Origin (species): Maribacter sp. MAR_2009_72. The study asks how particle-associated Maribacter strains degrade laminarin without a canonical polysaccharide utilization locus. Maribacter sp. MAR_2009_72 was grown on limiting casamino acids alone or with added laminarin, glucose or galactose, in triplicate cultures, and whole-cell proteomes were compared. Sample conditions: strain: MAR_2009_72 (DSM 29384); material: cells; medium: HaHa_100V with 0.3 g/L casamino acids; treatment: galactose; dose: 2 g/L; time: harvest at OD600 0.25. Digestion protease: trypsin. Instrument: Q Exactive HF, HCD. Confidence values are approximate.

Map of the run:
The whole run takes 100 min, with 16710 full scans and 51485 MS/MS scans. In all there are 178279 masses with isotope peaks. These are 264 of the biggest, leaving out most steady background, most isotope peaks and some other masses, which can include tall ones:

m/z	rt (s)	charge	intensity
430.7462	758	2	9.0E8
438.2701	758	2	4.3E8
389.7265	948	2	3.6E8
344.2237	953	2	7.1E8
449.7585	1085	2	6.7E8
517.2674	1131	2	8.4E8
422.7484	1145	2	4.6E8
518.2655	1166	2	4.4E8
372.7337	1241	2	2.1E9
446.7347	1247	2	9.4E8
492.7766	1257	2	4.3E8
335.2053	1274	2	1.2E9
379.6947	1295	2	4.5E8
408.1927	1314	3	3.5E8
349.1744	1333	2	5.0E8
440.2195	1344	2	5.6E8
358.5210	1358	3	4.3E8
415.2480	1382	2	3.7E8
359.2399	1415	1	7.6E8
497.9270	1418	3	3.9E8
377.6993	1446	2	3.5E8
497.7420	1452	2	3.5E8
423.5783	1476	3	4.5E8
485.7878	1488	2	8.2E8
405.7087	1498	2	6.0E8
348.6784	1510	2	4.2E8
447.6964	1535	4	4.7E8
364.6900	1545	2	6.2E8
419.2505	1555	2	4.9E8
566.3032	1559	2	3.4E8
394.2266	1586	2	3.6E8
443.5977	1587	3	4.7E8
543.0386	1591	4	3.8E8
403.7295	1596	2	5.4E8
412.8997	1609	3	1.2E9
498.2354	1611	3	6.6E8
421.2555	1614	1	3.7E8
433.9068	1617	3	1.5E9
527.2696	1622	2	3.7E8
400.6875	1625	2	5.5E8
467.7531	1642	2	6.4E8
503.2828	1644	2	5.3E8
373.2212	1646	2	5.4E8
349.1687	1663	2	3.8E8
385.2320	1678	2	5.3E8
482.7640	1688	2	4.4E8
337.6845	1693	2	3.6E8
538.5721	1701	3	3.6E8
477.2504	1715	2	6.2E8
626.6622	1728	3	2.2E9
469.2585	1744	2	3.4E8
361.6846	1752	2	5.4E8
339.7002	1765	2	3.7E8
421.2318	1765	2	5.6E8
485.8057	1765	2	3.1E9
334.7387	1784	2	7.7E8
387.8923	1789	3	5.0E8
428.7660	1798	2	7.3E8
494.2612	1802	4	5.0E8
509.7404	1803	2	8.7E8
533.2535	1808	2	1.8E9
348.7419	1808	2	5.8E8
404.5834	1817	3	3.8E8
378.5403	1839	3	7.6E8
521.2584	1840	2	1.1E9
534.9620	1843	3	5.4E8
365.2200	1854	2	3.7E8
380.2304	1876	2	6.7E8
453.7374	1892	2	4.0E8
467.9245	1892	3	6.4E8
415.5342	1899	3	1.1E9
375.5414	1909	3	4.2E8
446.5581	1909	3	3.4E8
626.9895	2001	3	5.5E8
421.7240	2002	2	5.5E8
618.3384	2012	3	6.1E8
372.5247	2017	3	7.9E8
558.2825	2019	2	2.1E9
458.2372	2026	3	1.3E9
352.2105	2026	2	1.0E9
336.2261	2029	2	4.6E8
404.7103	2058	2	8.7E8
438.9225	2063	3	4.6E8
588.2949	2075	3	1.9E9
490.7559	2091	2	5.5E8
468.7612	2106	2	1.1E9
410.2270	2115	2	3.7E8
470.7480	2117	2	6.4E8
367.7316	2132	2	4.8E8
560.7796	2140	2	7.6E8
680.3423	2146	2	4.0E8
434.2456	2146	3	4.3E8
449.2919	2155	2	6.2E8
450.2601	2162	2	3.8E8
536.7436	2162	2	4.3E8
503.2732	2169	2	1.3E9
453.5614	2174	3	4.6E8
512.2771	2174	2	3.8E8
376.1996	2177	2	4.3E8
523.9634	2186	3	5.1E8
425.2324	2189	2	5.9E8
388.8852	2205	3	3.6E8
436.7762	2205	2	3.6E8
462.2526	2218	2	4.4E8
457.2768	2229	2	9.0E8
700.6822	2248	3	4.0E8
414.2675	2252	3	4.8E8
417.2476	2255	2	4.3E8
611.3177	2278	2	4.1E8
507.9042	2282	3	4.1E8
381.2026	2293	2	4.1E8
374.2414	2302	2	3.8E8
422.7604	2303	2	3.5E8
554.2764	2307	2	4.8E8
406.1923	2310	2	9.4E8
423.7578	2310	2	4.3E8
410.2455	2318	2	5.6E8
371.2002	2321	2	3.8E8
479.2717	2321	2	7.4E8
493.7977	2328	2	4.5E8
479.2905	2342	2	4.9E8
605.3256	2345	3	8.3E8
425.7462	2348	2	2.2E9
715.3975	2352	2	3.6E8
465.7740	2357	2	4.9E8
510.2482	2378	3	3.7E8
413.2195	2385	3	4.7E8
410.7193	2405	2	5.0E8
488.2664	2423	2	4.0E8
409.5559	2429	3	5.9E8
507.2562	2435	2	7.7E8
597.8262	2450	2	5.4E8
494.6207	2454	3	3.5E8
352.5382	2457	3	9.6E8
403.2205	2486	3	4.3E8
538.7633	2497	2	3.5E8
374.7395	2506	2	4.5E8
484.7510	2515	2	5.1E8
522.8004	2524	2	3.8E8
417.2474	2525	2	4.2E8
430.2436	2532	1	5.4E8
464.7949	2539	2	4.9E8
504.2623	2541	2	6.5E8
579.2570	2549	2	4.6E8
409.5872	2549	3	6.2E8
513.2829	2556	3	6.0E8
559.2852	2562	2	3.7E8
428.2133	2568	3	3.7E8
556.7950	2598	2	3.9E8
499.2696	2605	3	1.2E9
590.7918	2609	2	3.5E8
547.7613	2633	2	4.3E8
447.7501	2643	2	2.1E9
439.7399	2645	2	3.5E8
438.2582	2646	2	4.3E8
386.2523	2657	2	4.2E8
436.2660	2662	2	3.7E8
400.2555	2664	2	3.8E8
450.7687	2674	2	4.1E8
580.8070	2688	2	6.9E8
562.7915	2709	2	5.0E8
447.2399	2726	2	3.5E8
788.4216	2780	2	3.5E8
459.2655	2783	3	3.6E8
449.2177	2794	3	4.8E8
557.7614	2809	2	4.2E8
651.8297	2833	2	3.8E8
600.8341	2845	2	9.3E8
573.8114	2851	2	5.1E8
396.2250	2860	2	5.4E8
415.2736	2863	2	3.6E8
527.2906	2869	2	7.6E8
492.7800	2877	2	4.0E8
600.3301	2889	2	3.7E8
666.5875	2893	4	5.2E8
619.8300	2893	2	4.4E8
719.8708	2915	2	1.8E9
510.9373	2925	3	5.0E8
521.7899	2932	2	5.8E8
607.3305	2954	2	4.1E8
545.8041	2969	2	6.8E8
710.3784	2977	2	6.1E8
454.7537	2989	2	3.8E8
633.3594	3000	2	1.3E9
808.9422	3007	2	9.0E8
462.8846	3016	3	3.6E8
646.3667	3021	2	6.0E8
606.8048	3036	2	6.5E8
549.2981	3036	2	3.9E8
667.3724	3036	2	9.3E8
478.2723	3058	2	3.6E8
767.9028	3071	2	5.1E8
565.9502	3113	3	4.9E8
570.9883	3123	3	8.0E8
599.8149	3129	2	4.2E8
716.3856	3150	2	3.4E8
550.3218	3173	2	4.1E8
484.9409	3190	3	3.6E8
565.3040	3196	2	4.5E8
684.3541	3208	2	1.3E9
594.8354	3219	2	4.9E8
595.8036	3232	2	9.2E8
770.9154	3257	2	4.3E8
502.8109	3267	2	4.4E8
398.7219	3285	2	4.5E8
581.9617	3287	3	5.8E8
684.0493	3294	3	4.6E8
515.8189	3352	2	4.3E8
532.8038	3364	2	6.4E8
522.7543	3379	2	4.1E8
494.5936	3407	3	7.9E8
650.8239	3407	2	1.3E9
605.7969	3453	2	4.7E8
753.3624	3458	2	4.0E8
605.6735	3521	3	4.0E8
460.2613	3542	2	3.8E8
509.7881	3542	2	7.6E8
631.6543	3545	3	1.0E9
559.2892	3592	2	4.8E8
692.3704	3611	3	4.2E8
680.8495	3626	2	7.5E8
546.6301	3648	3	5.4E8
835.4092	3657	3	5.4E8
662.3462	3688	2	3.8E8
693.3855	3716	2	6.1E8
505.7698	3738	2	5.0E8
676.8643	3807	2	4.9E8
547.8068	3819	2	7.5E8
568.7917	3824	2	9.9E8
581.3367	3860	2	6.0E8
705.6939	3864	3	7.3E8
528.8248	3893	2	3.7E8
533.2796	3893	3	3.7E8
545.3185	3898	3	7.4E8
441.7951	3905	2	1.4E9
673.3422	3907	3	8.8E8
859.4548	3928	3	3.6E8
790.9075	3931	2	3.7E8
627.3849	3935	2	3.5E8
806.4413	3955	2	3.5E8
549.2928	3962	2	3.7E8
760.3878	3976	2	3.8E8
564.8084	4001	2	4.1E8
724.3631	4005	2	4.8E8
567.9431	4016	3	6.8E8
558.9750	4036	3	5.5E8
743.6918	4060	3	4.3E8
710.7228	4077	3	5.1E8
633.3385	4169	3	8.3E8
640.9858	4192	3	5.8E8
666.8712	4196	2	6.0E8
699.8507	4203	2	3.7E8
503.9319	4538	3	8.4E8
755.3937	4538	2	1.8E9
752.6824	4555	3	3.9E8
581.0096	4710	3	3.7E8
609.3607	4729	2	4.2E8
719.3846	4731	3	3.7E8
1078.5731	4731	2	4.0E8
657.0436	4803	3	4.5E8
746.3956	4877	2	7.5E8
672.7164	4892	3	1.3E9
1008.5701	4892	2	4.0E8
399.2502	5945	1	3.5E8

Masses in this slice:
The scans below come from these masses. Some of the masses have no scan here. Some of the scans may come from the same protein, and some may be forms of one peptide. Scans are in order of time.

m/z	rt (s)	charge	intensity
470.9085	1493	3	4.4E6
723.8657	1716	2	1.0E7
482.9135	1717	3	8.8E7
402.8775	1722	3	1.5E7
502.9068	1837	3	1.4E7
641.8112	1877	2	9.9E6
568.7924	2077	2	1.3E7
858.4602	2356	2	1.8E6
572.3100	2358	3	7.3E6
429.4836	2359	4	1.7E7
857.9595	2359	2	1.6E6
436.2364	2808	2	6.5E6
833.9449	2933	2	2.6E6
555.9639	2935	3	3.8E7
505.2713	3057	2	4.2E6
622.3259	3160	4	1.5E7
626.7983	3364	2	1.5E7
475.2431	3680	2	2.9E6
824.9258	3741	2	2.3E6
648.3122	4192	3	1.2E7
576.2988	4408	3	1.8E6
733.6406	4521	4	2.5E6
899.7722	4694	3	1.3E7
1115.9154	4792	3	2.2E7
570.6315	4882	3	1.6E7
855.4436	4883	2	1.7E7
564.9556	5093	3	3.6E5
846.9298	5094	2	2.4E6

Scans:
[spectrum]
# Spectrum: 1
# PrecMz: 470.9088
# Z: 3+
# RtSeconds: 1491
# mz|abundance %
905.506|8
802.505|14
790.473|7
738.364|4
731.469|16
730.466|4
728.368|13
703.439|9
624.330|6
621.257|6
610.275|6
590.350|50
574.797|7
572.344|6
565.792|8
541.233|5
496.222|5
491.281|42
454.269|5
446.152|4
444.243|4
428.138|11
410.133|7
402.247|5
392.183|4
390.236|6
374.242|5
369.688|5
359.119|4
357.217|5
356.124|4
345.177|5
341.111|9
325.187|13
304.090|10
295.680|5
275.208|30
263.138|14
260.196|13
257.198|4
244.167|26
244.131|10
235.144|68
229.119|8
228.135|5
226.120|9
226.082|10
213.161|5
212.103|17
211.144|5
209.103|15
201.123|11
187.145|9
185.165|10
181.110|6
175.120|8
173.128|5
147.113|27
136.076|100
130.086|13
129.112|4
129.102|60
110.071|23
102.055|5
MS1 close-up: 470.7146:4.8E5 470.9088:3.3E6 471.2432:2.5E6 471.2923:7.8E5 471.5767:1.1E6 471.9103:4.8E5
Assignments:
ion	m/z
y1 +K	147.113
y2 +K	275.208
y3 +D	390.236
y4 +T	491.281
y5 +V	590.350
y5^2	295.680
y6 +I	703.439
y7 +S	790.473
y8 +D	905.506
y10^2 +EN	574.797
y11^2 +V	624.330
b2 +YV	263.138
b3 +E	392.183
b5 +ND	621.257
y1-H2O	129.102
y1-NH3	130.086
y2-H2O	257.198
y5-H2O	572.344
y8-H2O^2	444.243
y10-H2O^2	565.792
a2	235.144
int SI-CO	173.128
int IV-CO	185.165
int SI	201.123
int IV	213.161
int VE	229.119
int DK	244.131
int END-H2O	341.111
int TDK	345.177
int END	359.119
int ENDS	446.152
Imm-E	102.055
Imm-Y	136.076
Call: YVENDSIVTDKK
How sure: very high, 99%

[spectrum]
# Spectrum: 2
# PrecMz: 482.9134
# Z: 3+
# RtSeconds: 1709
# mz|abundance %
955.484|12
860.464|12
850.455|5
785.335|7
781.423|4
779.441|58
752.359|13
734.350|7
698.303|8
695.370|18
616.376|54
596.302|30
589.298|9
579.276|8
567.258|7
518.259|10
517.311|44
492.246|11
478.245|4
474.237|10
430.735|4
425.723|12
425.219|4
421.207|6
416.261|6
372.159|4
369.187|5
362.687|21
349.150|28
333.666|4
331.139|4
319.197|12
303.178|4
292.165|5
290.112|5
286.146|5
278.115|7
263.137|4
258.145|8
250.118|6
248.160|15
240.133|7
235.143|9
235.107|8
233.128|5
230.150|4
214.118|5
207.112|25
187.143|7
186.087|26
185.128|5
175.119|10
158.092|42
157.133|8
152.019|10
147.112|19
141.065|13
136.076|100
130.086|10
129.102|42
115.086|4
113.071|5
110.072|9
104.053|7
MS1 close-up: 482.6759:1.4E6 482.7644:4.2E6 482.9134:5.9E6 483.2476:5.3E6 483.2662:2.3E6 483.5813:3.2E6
Assignments:
ion	m/z
y1 +K	147.112
y2 +T	248.160
y3 +A	319.197
y5 +NY	596.302
y6 +V	695.370
y8 +PY	955.484
y8^2	478.245
b2 +AY	235.107
b4 +KE	492.246
b5 +P	589.298
b6 +Y	752.359
y1-H2O	129.102
y1-NH3	130.086
y2-H2O	230.150
y5-NH3	579.276
y7-NH3^2	421.207
b4-H2O	474.237
b5-H2O^2	286.146
b6-H2O	734.350
a2	207.112
int YKEP	518.259
Imm-Y	136.076
Call: AYKEPYVNYATK
How sure: very high, 99%
Probably mixed in: NAYVTIQR (2+, m/z 482.76): y1 175.119, b2 186.087, y2 303.178, b3 349.150, y3 416.261, y4 517.311, y5 616.376, y6 779.441

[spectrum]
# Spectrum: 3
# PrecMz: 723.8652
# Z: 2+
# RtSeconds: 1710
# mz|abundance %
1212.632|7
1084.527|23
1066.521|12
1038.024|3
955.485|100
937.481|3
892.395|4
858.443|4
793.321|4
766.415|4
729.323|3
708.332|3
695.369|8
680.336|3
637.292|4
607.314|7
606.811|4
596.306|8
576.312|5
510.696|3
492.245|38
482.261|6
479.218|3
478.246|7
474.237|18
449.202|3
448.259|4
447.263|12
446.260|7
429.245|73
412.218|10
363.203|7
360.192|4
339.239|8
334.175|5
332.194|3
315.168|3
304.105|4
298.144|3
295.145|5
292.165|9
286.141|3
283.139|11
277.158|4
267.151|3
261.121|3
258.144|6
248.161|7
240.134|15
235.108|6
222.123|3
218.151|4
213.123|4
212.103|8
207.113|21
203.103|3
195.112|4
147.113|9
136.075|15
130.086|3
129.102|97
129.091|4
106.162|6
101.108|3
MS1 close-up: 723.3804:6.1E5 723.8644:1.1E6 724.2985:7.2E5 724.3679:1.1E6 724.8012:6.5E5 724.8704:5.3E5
The same neutral mass as scan 2, in a different charge state and at about the same time. Recurring here: that scan's b2, b4, y1, y2, y5, y6, y8 and y8^2.
Assignments:
ion	m/z
y1 +K	147.113
y2 +T	248.161
y4 +YA	482.261
y5 +N	596.306
y6 +V	695.369
y7 +Y	858.443
y8 +P	955.485
y8^2	478.246
y9 +E	1084.527
y10 +K	1212.632
y10^2	606.811
b2 +AY	235.108
b3 +K	363.203
b4 +E	492.245
y1-H2O	129.102
y1-NH3	130.086
y8-H2O	937.481
y9-H2O	1066.521
b4-H2O	474.237
a2	207.113
int KE-H2O	240.134
int KE	258.144
int PY	261.121
int YK	292.165
int PYV	360.192
int PYVNYA	708.332
Imm-K	101.108
Imm-Y	136.075
Call: AYKEPYVNYATK
How sure: very high, 99%

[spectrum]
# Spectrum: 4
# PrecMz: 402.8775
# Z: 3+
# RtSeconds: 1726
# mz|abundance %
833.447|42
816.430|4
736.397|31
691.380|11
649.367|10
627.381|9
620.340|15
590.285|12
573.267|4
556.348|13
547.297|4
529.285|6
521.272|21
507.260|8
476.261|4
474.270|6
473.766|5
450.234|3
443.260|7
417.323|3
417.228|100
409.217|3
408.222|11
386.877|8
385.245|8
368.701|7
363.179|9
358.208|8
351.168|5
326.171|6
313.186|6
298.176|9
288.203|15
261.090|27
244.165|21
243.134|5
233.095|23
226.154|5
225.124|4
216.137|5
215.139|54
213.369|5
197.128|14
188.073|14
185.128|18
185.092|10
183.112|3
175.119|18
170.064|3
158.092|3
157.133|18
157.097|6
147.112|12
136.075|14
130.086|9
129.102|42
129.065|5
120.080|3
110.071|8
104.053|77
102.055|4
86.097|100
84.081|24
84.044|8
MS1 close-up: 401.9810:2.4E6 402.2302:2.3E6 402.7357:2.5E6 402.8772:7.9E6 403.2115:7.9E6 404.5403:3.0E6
Assignments:
ion	m/z
y1 +K	147.112
y2 +P	244.165
y3 +N	358.208
y4 +Y	521.272
y5 +K	649.367
y6 +S	736.397
y6^2	368.701
y7 +P	833.447
y7^2	417.228
y8^2 +I	473.766
b2 +ME	261.090
y1-H2O	129.102
y1-NH3	130.086
y2-H2O	226.154
y7-NH3	816.430
y7-H2O^2	408.222
y9-H2O^2	529.285
a2	233.095
int PS-CO	157.097
int PS	185.092
int EI-CO	215.139
int EI-H2O	225.124
int EI	243.134
int IPS	298.176
int PSK	313.186
Imm-E-H2O	84.044
Imm-K-NH3	84.081
Imm-L/I	86.097
Imm-E	102.055
Imm-M	104.053
Imm-Y	136.075
Call: MEIPSKYNPK
How sure: very high, 99%

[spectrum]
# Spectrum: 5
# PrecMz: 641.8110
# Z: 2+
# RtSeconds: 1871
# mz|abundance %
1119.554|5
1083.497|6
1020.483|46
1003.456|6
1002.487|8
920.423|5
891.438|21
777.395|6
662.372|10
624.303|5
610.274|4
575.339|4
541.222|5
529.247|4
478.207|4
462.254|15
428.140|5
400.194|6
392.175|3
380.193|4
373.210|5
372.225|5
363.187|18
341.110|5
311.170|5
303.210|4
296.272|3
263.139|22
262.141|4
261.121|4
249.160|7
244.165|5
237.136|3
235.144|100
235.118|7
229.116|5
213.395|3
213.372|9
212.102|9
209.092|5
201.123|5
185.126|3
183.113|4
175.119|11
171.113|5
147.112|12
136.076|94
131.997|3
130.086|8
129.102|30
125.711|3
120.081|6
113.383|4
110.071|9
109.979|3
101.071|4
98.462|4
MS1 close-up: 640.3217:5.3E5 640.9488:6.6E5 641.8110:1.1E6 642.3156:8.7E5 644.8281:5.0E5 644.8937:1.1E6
Compared with scan 1, this peptide measures about 128.10 Da lighter. The peaks in common include scan 1's b2, b3 and y1. Moved by the same mass: scan 1's y3 to 262.141 (y2 here), y4 to 363.187 (y3 here), y5 to 462.254 (y4 here), y6 to 575.339 (y5 here), y7 to 662.372 (y6 here).
Assignments:
ion	m/z
y1 +K	147.112
y2 +D	262.141
y3 +T	363.187
y4 +V	462.254
y5 +I	575.339
y6 +S	662.372
y7 +D	777.395
y8 +N	891.438
y9 +E	1020.483
y10 +V	1119.554
b2 +YV	263.139
b3 +E	392.175
b8	920.423
y1-H2O	129.102
y1-NH3	130.086
y7-H2O^2	380.193
y9-H2O	1002.487
b9-H2O	1003.456
a2	235.144
int SI-H2O	183.113
int SI	201.123
int VE	229.116
Imm-Y	136.076
Call: YVENDSIVTDK
How sure: very high, 99%

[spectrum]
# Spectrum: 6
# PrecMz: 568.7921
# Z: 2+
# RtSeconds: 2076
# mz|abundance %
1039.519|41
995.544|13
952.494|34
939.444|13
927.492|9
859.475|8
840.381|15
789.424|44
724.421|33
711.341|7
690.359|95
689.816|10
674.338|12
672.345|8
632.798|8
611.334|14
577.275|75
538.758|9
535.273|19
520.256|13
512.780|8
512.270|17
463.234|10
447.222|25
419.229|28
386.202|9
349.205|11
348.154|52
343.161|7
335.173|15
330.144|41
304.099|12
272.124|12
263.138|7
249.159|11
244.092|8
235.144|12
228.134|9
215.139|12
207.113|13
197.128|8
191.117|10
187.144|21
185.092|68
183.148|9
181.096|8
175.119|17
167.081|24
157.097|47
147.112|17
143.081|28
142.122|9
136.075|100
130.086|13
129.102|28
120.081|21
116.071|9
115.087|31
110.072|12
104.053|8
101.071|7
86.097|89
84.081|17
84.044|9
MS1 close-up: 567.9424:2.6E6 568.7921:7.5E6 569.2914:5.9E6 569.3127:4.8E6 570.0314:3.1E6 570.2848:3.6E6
Assignments:
ion	m/z
y1 +K	147.112
y3 +GM	335.173
y4 +Q	463.234
y5 +G	520.256
y6 +G	577.275
y7 +L	690.359
y8 +V	789.424
y9 +Y	952.494
y10 +S	1039.519
b2 +PS	185.092
b3 +Y	348.154
b4 +V	447.222
y1-H2O	129.102
y1-NH3	130.086
b2-H2O	167.081
b3-H2O	330.144
a2	157.097
a4	419.229
int LGG	228.134
int YV-CO	235.144
int YV	263.138
Imm-Q-NH3	84.044
Imm-K-NH3	84.081
Imm-L/I	86.097
Imm-Q	101.071
Imm-M	104.053
Imm-Y	136.075
Call: PSYVLGGQGMK
How sure: very high, 99%

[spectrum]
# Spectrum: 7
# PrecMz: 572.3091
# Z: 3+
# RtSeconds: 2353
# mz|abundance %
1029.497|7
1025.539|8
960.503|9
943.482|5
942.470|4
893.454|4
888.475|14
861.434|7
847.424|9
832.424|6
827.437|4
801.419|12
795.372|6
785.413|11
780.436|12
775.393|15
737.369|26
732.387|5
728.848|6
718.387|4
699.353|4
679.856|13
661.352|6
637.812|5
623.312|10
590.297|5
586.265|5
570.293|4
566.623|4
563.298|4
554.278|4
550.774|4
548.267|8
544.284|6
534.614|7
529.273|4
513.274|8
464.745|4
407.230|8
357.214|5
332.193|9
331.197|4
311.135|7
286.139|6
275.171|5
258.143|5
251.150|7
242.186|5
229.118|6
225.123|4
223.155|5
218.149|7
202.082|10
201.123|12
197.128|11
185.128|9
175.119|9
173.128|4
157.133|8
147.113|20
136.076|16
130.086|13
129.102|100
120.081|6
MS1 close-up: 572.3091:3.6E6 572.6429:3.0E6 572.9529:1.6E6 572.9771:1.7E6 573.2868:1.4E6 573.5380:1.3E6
Assignments:
ion	m/z
y1 +K	147.113
y2 +A	218.149
y3 +N	332.193
y5 +TD	548.267
y6 +L	661.352
y7 +N	775.393
y8 +L	888.475
y9 +H	1025.539
y9^2	513.274
y11^2 +GY	623.312
y12^2 +I	679.856
y13^2 +D	737.369
y14^2 +K	801.419
y14^3	534.614
b2 +IK	242.186
b3 +D	357.214
b7	827.437
y1-H2O	129.102
y1-NH3	130.086
y2-NH3	201.123
y13-NH3^2	728.848
int DIG	286.139
Imm-Y	136.076
Call: IKDIGYHLNLTDNAK
How sure: very high, 99%

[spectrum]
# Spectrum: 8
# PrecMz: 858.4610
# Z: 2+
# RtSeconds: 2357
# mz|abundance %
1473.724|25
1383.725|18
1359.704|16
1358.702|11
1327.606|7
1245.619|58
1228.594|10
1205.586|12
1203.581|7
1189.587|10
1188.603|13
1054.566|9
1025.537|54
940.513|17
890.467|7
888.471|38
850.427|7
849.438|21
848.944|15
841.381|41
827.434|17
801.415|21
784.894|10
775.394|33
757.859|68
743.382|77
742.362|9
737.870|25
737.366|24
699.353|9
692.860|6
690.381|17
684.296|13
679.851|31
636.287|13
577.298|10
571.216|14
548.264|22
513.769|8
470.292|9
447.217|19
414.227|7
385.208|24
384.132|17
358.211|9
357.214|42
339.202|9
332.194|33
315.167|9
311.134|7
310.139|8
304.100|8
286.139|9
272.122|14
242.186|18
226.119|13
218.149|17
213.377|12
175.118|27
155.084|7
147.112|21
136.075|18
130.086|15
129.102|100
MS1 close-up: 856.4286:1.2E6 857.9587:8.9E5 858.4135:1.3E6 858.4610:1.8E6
Assignments:
ion	m/z
y1 +K	147.112
y2 +A	218.149
y3 +N	332.194
y4 +D	447.217
y5 +T	548.264
y7 +NL	775.394
y8 +L	888.471
y9 +H	1025.537
y10 +Y	1188.603
y11 +G	1245.619
y12 +I	1358.702
y12^2	679.851
y13 +D	1473.724
y13^2	737.366
y14^2 +K	801.415
b2 +IK	242.186
b3 +D	357.214
b4 +I	470.292
b6 +GY	690.381
b7 +H	827.434
b7^2	414.227
b8 +L	940.513
b9 +N	1054.566
b12 +LTD	1383.725
b14^2 +NA	784.894
y1-H2O	129.102
y1-NH3	130.086
y3-NH3	315.167
y11-NH3	1228.594
b3-H2O	339.202
precursor-H2O^2	848.944
precursor-NH3^2	849.438
int DIG	286.139
Imm-Y	136.075
y13^2 M+1	737.870
y12 M+1	1359.704
Call: IKDIGYHLNLTDNAK at M+1
How sure: very high, 99%

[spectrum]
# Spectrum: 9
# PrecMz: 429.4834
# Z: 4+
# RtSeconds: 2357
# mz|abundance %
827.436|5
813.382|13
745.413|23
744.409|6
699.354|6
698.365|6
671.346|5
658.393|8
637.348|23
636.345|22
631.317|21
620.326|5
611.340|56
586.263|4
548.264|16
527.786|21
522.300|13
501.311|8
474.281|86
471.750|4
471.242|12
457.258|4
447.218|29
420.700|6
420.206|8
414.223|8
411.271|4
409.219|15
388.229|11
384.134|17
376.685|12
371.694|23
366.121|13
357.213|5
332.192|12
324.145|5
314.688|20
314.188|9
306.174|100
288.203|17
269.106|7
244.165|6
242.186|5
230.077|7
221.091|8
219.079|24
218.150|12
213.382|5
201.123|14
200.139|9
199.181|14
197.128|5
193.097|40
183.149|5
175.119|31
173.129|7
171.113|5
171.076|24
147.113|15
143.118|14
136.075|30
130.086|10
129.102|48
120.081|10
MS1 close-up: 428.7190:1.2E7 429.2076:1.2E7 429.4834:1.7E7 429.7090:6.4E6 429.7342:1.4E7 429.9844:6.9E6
The same neutral mass as scan 7, at another charge and at about the same time. The peaks in common include scan 7's b2, b3, b7, y1, y2, y3 and y5.
Assignments:
ion	m/z
y1 +K	147.113
y2 +A	218.150
y3 +N	332.192
y4 +D	447.218
y5 +T	548.264
b2 +IK	242.186
b3 +D	357.213
b7	827.436
b7^2	414.223
b9^2 +LN	527.786
y1-H2O	129.102
y1-NH3	130.086
y2-H2O	200.139
y2-NH3	201.123
y12-NH3^2	671.346
Imm-Y	136.075
Call: IKDIGYHLNLTDNAK
How sure: very high, 99%

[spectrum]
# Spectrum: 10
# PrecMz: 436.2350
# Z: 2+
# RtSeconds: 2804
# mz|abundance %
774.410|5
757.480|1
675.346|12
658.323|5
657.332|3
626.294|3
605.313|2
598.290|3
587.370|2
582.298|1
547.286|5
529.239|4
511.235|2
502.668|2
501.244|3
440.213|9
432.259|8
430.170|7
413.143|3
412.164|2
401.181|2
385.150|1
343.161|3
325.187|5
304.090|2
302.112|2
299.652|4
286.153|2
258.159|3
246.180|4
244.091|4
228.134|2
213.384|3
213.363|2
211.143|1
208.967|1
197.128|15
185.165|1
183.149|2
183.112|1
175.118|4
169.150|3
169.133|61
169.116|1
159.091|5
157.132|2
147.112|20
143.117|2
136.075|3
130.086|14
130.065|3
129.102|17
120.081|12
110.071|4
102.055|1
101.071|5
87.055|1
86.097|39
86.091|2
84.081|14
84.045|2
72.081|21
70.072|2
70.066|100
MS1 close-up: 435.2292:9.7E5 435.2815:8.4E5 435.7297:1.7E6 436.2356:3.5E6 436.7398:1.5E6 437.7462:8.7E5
Assignments:
ion	m/z
y1 +K	147.112
y2 +V	246.180
y3 +W	432.259
y4 +D	547.286
y5 +Q	675.346
y6 +V	774.410
b2 +PV	197.128
b3 +Q	325.187
b4 +D	440.213
b5 +W	626.294
y1-H2O	129.102
y1-NH3	130.086
y5-H2O	657.332
y5-NH3	658.323
a2	169.133
int VQ	228.134
int QD	244.091
int WV-CO	258.159
int WV	286.153
int DW	302.112
int VQD	343.161
int DWV	401.181
int QDW	430.170
int VQDW	529.239
Imm-P	70.066
Imm-V	72.081
Imm-Q-NH3	84.045
Imm-K-NH3	84.081
Imm-Q	101.071
Imm-W	159.091
Call: PVQDWVK
How sure: very high, 99%

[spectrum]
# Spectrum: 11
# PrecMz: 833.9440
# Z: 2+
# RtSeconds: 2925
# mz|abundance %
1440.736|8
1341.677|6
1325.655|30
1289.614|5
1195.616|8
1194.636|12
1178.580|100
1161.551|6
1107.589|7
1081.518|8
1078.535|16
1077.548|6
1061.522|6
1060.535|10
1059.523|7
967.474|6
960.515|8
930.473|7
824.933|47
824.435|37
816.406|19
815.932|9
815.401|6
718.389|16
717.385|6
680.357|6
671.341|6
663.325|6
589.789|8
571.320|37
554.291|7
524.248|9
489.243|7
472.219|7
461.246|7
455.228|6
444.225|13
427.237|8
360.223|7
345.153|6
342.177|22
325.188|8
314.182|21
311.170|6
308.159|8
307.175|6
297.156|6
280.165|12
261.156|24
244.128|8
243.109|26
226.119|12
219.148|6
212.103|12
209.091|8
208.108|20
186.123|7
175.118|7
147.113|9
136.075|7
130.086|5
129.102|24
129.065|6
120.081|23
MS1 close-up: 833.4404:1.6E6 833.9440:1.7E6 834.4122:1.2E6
Assignments:
ion	m/z
y1 +K	147.113
y2 +N	261.156
y3 +V	360.223
y5 +PN	571.320
y6 +F	718.389
y8 +NK	960.515
y9 +F	1107.589
y9^2	554.291
y10 +S	1194.636
y11 +F	1341.677
y11^2	671.341
y12 +V	1440.736
b2 +QP	226.119
b3 +V	325.188
y1-H2O	129.102
y1-NH3	130.086
y2-NH3	244.128
b2-H2O	208.108
b2-NH3	209.091
b3-H2O	307.175
b3-NH3	308.159
b4-NH3	455.228
b8-H2O	930.473
b9-H2O	1077.548
b9-NH3	1078.535
b11-NH3	1289.614
precursor-H2O^2	824.435
precursor-NH3^2	824.933
int PN	212.103
int PNV	311.170
Imm-F	120.081
Call: QPVFSFNKFPNVNK at M+1
How sure: very high, 99%

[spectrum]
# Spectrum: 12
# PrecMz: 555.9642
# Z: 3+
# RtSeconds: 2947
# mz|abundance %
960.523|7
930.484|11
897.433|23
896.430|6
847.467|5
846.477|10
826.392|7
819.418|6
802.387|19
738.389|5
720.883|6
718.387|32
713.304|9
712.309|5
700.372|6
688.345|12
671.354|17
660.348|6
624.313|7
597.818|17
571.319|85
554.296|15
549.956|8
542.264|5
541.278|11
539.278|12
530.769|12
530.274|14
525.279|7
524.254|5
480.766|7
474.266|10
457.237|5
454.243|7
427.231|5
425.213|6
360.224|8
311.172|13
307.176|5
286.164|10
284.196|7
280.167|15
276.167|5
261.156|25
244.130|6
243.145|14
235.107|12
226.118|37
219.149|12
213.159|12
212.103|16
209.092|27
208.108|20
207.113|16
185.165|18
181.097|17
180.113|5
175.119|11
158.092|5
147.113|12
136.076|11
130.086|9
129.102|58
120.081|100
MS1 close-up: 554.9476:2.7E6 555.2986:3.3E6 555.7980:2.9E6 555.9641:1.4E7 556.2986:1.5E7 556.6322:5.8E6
Assignments:
ion	m/z
y1 +K	147.113
y2 +N	261.156
y3 +V	360.224
y4 +N	474.266
y5 +P	571.319
y5^2	286.164
y6 +F	718.387
y7 +K	846.477
y8 +N	960.523
y8^2	480.766
y9^2 +F	554.296
y10^2 +S	597.818
y11^2 +F	671.354
y12^2 +V	720.883
b2 +QP	226.118
y1-H2O	129.102
y1-NH3	130.086
y2-H2O	243.145
y2-NH3	244.130
y4-NH3	457.237
b2-H2O	208.108
b2-NH3	209.092
b3-H2O	307.176
b4-H2O	454.243
b5-H2O	541.278
b5-NH3	542.264
b6-H2O	688.345
b7-H2O	802.387
b8-H2O	930.484
b9-H2O^2	539.278
precursor-H2O^3	549.956
int FS-CO	207.113
int PN	212.103
int FS	235.107
int PNV	311.172
int PNVN	425.213
Imm-F	120.081
Call: QPVFSFNKFPNVNK
How sure: very high, 99%

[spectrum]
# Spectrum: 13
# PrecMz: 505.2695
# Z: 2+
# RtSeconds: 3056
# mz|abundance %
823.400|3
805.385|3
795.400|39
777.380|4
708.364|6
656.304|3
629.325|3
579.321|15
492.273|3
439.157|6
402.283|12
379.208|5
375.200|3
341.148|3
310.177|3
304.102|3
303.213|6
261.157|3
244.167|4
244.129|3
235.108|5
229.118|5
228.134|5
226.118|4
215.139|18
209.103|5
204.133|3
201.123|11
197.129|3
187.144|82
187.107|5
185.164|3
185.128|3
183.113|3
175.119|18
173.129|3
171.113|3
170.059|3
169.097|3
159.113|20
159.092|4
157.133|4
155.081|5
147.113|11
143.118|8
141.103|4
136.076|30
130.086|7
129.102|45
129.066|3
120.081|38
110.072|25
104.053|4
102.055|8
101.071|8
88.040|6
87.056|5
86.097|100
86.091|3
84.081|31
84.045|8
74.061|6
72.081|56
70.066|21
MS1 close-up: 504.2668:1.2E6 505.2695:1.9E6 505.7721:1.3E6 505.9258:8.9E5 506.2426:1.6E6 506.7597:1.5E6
Assignments:
ion	m/z
y1 +R	175.119
y3 +FG	379.208
y5 +SI	579.321
y6 +E	708.364
y7 +S	795.400
b2 +TL	215.139
y7-H2O	777.380
b2-H2O	197.129
a1	74.061
a2	187.144
int LS-CO	173.129
int LS-H2O	183.113
int LS	201.123
int IF	261.157
Imm-E-H2O	84.045
Imm-L/I	86.097
Imm-E	102.055
Imm-F	120.081
Call: TLSESIFGR
How sure: very high, 98%

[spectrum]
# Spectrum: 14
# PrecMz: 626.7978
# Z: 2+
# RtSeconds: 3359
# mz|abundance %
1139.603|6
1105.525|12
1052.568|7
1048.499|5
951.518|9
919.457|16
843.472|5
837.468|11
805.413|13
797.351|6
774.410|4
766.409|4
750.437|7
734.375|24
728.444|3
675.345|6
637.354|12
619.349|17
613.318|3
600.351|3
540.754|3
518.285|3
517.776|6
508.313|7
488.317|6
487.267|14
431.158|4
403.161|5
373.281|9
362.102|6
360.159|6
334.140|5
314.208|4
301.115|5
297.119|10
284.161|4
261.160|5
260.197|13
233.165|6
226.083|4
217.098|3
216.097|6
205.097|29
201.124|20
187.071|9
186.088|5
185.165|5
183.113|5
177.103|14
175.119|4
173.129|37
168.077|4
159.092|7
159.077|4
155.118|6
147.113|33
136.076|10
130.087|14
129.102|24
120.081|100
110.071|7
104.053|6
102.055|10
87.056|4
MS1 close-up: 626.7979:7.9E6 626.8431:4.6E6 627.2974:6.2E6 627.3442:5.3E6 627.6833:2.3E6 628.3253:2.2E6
Assignments:
ion	m/z
y1 +K	147.113
y2 +L	260.197
y3 +L	373.281
y5 +MD	619.349
y6 +D	734.375
y7 +A	805.413
y8 +N	919.457
y9 +E	1048.499
y10 +G	1105.525
b2 +FG	205.097
b3 +E	334.140
y1-H2O	129.102
y1-NH3	130.087
b4-NH3	431.158
a2	177.103
int GE-CO	159.077
int NA	186.088
int GE	187.071
int GEN	301.115
int MDL	360.159
int DMD	362.102
Imm-N	87.056
Imm-E	102.055
Imm-M	104.053
Imm-F	120.081
Call: FGENADMDLLK
How sure: very high, 99%

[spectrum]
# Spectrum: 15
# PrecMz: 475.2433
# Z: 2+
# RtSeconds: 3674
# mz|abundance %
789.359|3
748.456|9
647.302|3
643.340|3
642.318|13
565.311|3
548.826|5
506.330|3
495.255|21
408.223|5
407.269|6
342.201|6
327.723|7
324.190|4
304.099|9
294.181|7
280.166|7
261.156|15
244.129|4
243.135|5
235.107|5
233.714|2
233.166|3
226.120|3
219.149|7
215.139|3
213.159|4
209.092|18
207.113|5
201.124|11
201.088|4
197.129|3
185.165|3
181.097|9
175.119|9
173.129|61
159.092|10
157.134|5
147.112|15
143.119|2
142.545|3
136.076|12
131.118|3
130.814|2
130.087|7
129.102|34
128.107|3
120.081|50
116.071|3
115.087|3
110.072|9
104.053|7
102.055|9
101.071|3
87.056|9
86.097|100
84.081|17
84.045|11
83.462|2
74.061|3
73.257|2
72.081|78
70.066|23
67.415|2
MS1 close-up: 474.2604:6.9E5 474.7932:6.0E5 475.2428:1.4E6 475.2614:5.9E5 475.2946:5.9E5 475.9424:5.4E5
Assignments:
ion	m/z
y1 +K	147.112
y2 +N	261.156
y3 +F	408.223
y4 +S	495.255
y5 +F	642.318
b2 +[-17.0265]-QP	209.092
y1-H2O	129.102
y1-NH3	130.087
y2-NH3	244.129
a1	84.045
a2	181.097
a3	280.166
Imm-P	70.066
Imm-V	72.081
Imm-K-NH3	84.081
Imm-N	87.056
Imm-Q	101.071
Imm-F	120.081
Call: [-17.0265]-QPVFSFNK
How sure: very high, 99%

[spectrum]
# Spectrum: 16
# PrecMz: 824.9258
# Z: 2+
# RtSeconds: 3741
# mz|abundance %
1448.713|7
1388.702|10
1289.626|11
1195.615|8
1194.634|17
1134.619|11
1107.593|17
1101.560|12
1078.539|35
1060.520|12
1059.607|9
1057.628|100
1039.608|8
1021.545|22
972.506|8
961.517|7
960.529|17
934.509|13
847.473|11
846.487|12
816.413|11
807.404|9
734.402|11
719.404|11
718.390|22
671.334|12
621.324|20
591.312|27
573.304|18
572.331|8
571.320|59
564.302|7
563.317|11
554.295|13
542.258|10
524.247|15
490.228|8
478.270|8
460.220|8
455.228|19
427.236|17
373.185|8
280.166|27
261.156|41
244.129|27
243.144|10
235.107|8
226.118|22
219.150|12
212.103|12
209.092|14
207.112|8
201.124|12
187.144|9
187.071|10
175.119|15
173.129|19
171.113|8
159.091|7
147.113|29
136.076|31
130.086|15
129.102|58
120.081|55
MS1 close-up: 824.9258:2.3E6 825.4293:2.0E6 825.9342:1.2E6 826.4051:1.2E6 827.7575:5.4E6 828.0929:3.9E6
Against scan 12, the neutral mass is about 17.03 Da lighter. Shared peaks include scan 12's y1, y2, y5, y6, y7, y8 and y9^2. Shifted by that mass: scan 12's b2 to 209.092.
Assignments:
ion	m/z
y1 +K	147.113
y2 +N	261.156
y5 +PNV	571.320
y6 +F	718.390
y7 +K	846.487
y8 +N	960.529
y9 +F	1107.593
y9^2	554.295
y10 +S	1194.634
b2 +[-17.0265]-QP	209.092
b4 +VF	455.228
b5 +S	542.258
b9	1078.539
b11 +PN	1289.626
b12 +V	1388.702
y1-H2O	129.102
y1-NH3	130.086
y2-H2O	243.144
y2-NH3	244.129
b5-H2O	524.247
b9-H2O	1060.520
a3	280.166
a4	427.236
precursor-NH3^2	816.413
int FS-CO	207.112
int PN	212.103
int FS	235.107
Imm-F	120.081
Call: [-17.0265]-QPVFSFNKFPNVNK
How sure: very high, 99%

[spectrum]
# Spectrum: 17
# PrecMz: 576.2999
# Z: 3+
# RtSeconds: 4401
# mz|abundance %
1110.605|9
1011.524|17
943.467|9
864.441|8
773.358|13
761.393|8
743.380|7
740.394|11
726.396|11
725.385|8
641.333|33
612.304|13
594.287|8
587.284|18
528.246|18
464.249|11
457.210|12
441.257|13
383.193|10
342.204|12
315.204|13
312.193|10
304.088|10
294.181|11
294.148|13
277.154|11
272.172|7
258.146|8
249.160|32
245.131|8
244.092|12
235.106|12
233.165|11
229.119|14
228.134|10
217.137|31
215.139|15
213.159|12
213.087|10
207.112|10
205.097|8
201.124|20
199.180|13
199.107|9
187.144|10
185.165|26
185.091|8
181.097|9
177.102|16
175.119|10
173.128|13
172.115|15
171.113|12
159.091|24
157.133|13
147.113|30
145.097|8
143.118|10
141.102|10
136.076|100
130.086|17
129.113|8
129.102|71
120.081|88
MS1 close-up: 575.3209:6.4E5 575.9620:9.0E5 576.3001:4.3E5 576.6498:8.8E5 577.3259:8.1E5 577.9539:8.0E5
Assignments:
ion	m/z
y1 +K	147.113
y2 +M[+15.9949]	294.148
y3 +Y	457.210
y4 +A	528.246
y5 +I	641.333
y6 +V	740.394
b2 +QD	244.092
b7	743.380
y1-H2O	129.102
y1-NH3	130.086
y4-CH4SO	464.249
b6-H2O	612.304
b7-H2O	725.385
int EVI	342.204
Imm-Y	136.076
Call: QDAITTLNEVIAYM[+15.9949]K at M+1
How sure: very high, 98%

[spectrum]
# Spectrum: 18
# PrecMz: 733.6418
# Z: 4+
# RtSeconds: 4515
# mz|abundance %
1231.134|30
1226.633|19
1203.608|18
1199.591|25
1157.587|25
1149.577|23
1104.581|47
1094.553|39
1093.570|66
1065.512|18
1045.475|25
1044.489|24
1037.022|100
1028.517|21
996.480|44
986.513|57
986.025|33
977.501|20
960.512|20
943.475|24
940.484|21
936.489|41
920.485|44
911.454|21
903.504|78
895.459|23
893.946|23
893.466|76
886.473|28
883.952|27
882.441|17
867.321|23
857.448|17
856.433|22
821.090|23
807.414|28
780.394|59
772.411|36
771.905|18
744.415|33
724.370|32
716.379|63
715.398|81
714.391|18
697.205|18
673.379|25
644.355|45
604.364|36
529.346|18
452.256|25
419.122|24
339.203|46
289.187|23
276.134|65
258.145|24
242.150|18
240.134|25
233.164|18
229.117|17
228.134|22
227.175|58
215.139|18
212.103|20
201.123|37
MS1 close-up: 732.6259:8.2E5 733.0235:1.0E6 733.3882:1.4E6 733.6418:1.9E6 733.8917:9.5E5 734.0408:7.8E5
Assignments:
ion	m/z
y3 +AAK	289.187
y8	807.414
y9 +L	920.485
y13^2	714.391
y14^2 +D	771.905
y18^2	986.513
y19^2 +T	1037.022
y20^2 +I	1093.570
y21^2 +Q	1157.587
y22^2 +F	1231.134
y22^3	821.090
y2-NH3	201.123
y18-H2O^2	977.501
y19-NH3^2	1028.517
b17-H2O^2	940.484
int GIS-H2O	240.134
int GIS	258.145
y14^2 M+1	772.411
Call: IGISVFQITSVQDDRTHILNAFADAAK at M+1
How sure: high, 90%

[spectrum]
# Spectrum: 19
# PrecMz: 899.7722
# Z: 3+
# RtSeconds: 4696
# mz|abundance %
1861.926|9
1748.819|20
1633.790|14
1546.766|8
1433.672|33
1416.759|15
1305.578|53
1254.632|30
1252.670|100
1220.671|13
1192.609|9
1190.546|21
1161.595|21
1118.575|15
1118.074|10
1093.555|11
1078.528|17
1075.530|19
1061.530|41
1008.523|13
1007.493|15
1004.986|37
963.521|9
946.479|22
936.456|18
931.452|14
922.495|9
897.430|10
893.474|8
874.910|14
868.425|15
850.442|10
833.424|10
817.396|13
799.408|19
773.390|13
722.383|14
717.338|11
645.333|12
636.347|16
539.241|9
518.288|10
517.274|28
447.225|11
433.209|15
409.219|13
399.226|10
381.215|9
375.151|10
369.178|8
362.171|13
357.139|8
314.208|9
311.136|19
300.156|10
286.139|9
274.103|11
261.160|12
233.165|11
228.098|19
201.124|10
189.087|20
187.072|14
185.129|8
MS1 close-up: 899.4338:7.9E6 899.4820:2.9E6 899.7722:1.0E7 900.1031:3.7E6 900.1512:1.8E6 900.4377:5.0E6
Assignments:
ion	m/z
y3 +YAR	409.219
y5 +NL	636.347
y6 +Y	799.408
y7 +F	946.479
y8 +E	1075.530
y9 +D	1190.546
y10 +D	1305.578
y11 +K	1433.672
y11^2	717.338
y12 +L	1546.766
y13 +S	1633.790
y13^2	817.396
y14 +D	1748.819
y14^2	874.910
y15^2 +I	931.452
y16^2 +F	1004.986
y17^2 +L	1061.530
y18^2 +I	1118.074
y19^2 +S	1161.595
y21^2 +GE	1254.632
b2 +ST	189.087
b4 +GE	375.151
b3-H2O	228.098
b4-H2O	357.139
int GE	187.072
int SI	201.124
int LF-CO	233.165
int LF	261.160
int GES	274.103
int SIL	314.208
y18^2 M+1	1118.575
Call: STGESILFIDSLKDDEFYNLYAR at M+1
How sure: very high, 99%

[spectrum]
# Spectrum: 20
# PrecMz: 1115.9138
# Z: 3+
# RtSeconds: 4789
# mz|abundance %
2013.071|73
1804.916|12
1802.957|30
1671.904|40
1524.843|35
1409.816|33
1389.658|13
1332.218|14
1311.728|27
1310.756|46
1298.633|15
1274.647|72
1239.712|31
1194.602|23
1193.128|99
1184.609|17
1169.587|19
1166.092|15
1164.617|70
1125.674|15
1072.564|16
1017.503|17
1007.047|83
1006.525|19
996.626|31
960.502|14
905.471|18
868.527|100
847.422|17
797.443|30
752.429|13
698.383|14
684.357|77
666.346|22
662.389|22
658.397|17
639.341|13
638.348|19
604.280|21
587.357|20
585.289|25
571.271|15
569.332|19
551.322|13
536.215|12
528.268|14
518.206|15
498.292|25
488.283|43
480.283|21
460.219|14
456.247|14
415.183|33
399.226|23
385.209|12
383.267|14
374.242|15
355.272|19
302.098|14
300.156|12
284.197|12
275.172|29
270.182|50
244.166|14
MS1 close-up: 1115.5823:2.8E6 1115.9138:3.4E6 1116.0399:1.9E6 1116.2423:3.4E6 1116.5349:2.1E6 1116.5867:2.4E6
Assignments: none made
Call: none found

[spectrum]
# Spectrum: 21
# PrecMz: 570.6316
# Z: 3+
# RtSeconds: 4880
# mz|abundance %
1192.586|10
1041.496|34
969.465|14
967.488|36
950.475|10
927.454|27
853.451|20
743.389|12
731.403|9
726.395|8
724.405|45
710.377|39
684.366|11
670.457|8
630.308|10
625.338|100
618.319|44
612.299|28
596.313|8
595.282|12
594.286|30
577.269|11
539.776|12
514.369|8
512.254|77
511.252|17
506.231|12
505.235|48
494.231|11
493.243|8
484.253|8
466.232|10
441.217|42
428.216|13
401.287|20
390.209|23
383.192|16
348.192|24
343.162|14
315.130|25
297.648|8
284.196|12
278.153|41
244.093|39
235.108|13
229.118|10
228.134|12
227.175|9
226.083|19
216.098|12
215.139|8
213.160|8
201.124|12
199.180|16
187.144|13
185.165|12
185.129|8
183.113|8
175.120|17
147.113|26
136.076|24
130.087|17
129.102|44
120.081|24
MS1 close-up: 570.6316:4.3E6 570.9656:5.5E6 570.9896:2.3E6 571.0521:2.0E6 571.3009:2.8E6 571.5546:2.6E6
Assignments:
ion	m/z
y1 +K	147.113
y2 +M	278.153
y3 +Y	441.217
y4 +A	512.254
y5 +I	625.338
y6 +V	724.405
y7 +E	853.451
y8 +N	967.488
y8^2	484.253
b2 +QD	244.093
b3 +A	315.130
b4 +I	428.216
b6 +TT	630.308
b7 +L	743.389
y1-H2O	129.102
y1-NH3	130.087
y8-NH3	950.475
b2-H2O	226.083
b5-H2O	511.252
b6-H2O	612.299
a2	216.098
int AI	185.129
int VI-CO	185.165
int IT-CO	187.144
int EV-CO	201.124
int VI	213.160
int IT	215.139
int LN	228.134
int EV	229.118
int AY	235.108
int VIA	284.196
int NEV	343.162
int IAY	348.192
Imm-Y	136.076
Call: QDAITTLNEVIAYMK
How sure: very high, 99%
Probably mixed in: ILDRGEAGDNVGILLR (3+, m/z 570.99): y1 175.120, b2 227.175, y3 401.287, y4 514.369, y6 670.457, b6 684.366, b9 927.454, b10 1041.496

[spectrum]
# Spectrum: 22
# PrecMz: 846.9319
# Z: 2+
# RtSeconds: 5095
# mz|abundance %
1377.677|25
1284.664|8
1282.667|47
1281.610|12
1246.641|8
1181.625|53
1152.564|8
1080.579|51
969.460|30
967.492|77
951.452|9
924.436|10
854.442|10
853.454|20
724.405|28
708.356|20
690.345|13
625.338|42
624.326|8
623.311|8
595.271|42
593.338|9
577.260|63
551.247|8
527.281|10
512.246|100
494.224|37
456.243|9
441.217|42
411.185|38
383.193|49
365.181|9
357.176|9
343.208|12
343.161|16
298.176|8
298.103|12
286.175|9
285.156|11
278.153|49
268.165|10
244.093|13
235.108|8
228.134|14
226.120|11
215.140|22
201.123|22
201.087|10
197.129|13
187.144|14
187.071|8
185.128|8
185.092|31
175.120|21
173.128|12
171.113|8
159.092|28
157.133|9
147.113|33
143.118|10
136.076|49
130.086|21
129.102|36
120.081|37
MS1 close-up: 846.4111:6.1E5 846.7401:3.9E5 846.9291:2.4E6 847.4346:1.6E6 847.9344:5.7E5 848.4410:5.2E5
Against scan 21, this peptide measures about 17.02 Da lighter. Shared peaks include that scan's y1, y2, y3, y5, y6, y7 and y8. Moved by the same mass: scan 21's b3 to 298.103, b4 to 411.185.
Assignments:
ion	m/z
y1 +K	147.113
y2 +M	278.153
y3 +Y	441.217
y5 +IA	625.338
y6 +V	724.405
y7 +E	853.454
y8 +N	967.492
y9 +L	1080.579
y11 +TT	1282.667
b3 +[-17.0265]-QDA	298.103
b4 +I	411.185
b9	969.460
y1-H2O	129.102
y1-NH3	130.086
b5-H2O	494.224
b6-H2O	595.271
b7-H2O	708.356
b9-H2O	951.452
a4	383.193
int AI-CO	157.133
int AI	185.128
int DA	187.071
int IT-CO	187.144
int IT-H2O	197.129
int IT	215.140
int LN	228.134
int AY	235.108
int NE	244.093
int AIT-H2O	268.165
int AIT	286.175
int NEV	343.161
int LNE	357.176
int LNEV	456.243
Imm-Y	136.076
Call: [-17.0265]-QDAITTLNEVIAYMK
How sure: very high, 99%

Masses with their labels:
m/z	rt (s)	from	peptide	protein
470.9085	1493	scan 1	YVENDSIVTDKK	Carbamoyl-phosphate synthase large subunit (A0A1H4TE00)
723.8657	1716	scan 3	AYKEPYVNYATK	Carbamoyl-phosphate synthase large subunit (A0A1H4TE00)
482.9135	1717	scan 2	AYKEPYVNYATK	Carbamoyl-phosphate synthase large subunit (A0A1H4TE00)
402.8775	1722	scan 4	MEIPSKYNPK	-
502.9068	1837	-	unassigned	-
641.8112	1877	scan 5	YVENDSIVTDK	Carbamoyl-phosphate synthase large subunit (A0A1H4TE00)
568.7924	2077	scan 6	PSYVLGGQGMK	Carbamoyl-phosphate synthase large subunit (A0A1H4TE00)
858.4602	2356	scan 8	IKDIGYHLNLTDNAK at M+1	-
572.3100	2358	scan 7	IKDIGYHLNLTDNAK	-
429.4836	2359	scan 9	IKDIGYHLNLTDNAK	-
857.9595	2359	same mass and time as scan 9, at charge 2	IKDIGYHLNLTDNAK	-
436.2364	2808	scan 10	PVQDWVK	-
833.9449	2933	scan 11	QPVFSFNKFPNVNK at M+1	Carbamoyl-phosphate synthase large subunit (A0A1H4TE00)
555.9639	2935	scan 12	QPVFSFNKFPNVNK	Carbamoyl-phosphate synthase large subunit (A0A1H4TE00)
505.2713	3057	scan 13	TLSESIFGR	-
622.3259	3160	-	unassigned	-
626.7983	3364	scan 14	FGENADMDLLK	-
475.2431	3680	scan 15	[-17.0265]-QPVFSFNK	Carbamoyl-phosphate synthase large subunit (A0A1H4TE00)
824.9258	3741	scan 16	[-17.0265]-QPVFSFNKFPNVNK	Carbamoyl-phosphate synthase large subunit (A0A1H4TE00)
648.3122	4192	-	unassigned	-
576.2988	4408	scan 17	QDAITTLNEVIAYM[+15.9949]K at M+1	-
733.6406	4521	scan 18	IGISVFQITSVQDDRTHILNAFADAAK at M+1	-
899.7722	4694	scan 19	STGESILFIDSLKDDEFYNLYAR at M+1	Carbamoyl-phosphate synthase large subunit (A0A1H4TE00)
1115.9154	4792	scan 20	unassigned	-
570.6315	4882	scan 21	QDAITTLNEVIAYMK	-
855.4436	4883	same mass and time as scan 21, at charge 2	QDAITTLNEVIAYMK	-
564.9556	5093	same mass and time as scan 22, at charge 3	[-17.0265]-QDAITTLNEVIAYMK	-
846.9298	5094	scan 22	[-17.0265]-QDAITTLNEVIAYMK	-

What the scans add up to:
- Scans 1, 2, 3, 5, 6, 11, 12, 15, 16 and 19: 7 peptides of Carbamoyl-phosphate synthase large subunit (SAMN05192540_3443, A0A1H4TE00, Maribacter dokdonensis). These scans cover residues 558-569, 725-735, 865-876, 900-913 and 921-943 of its 950 residues.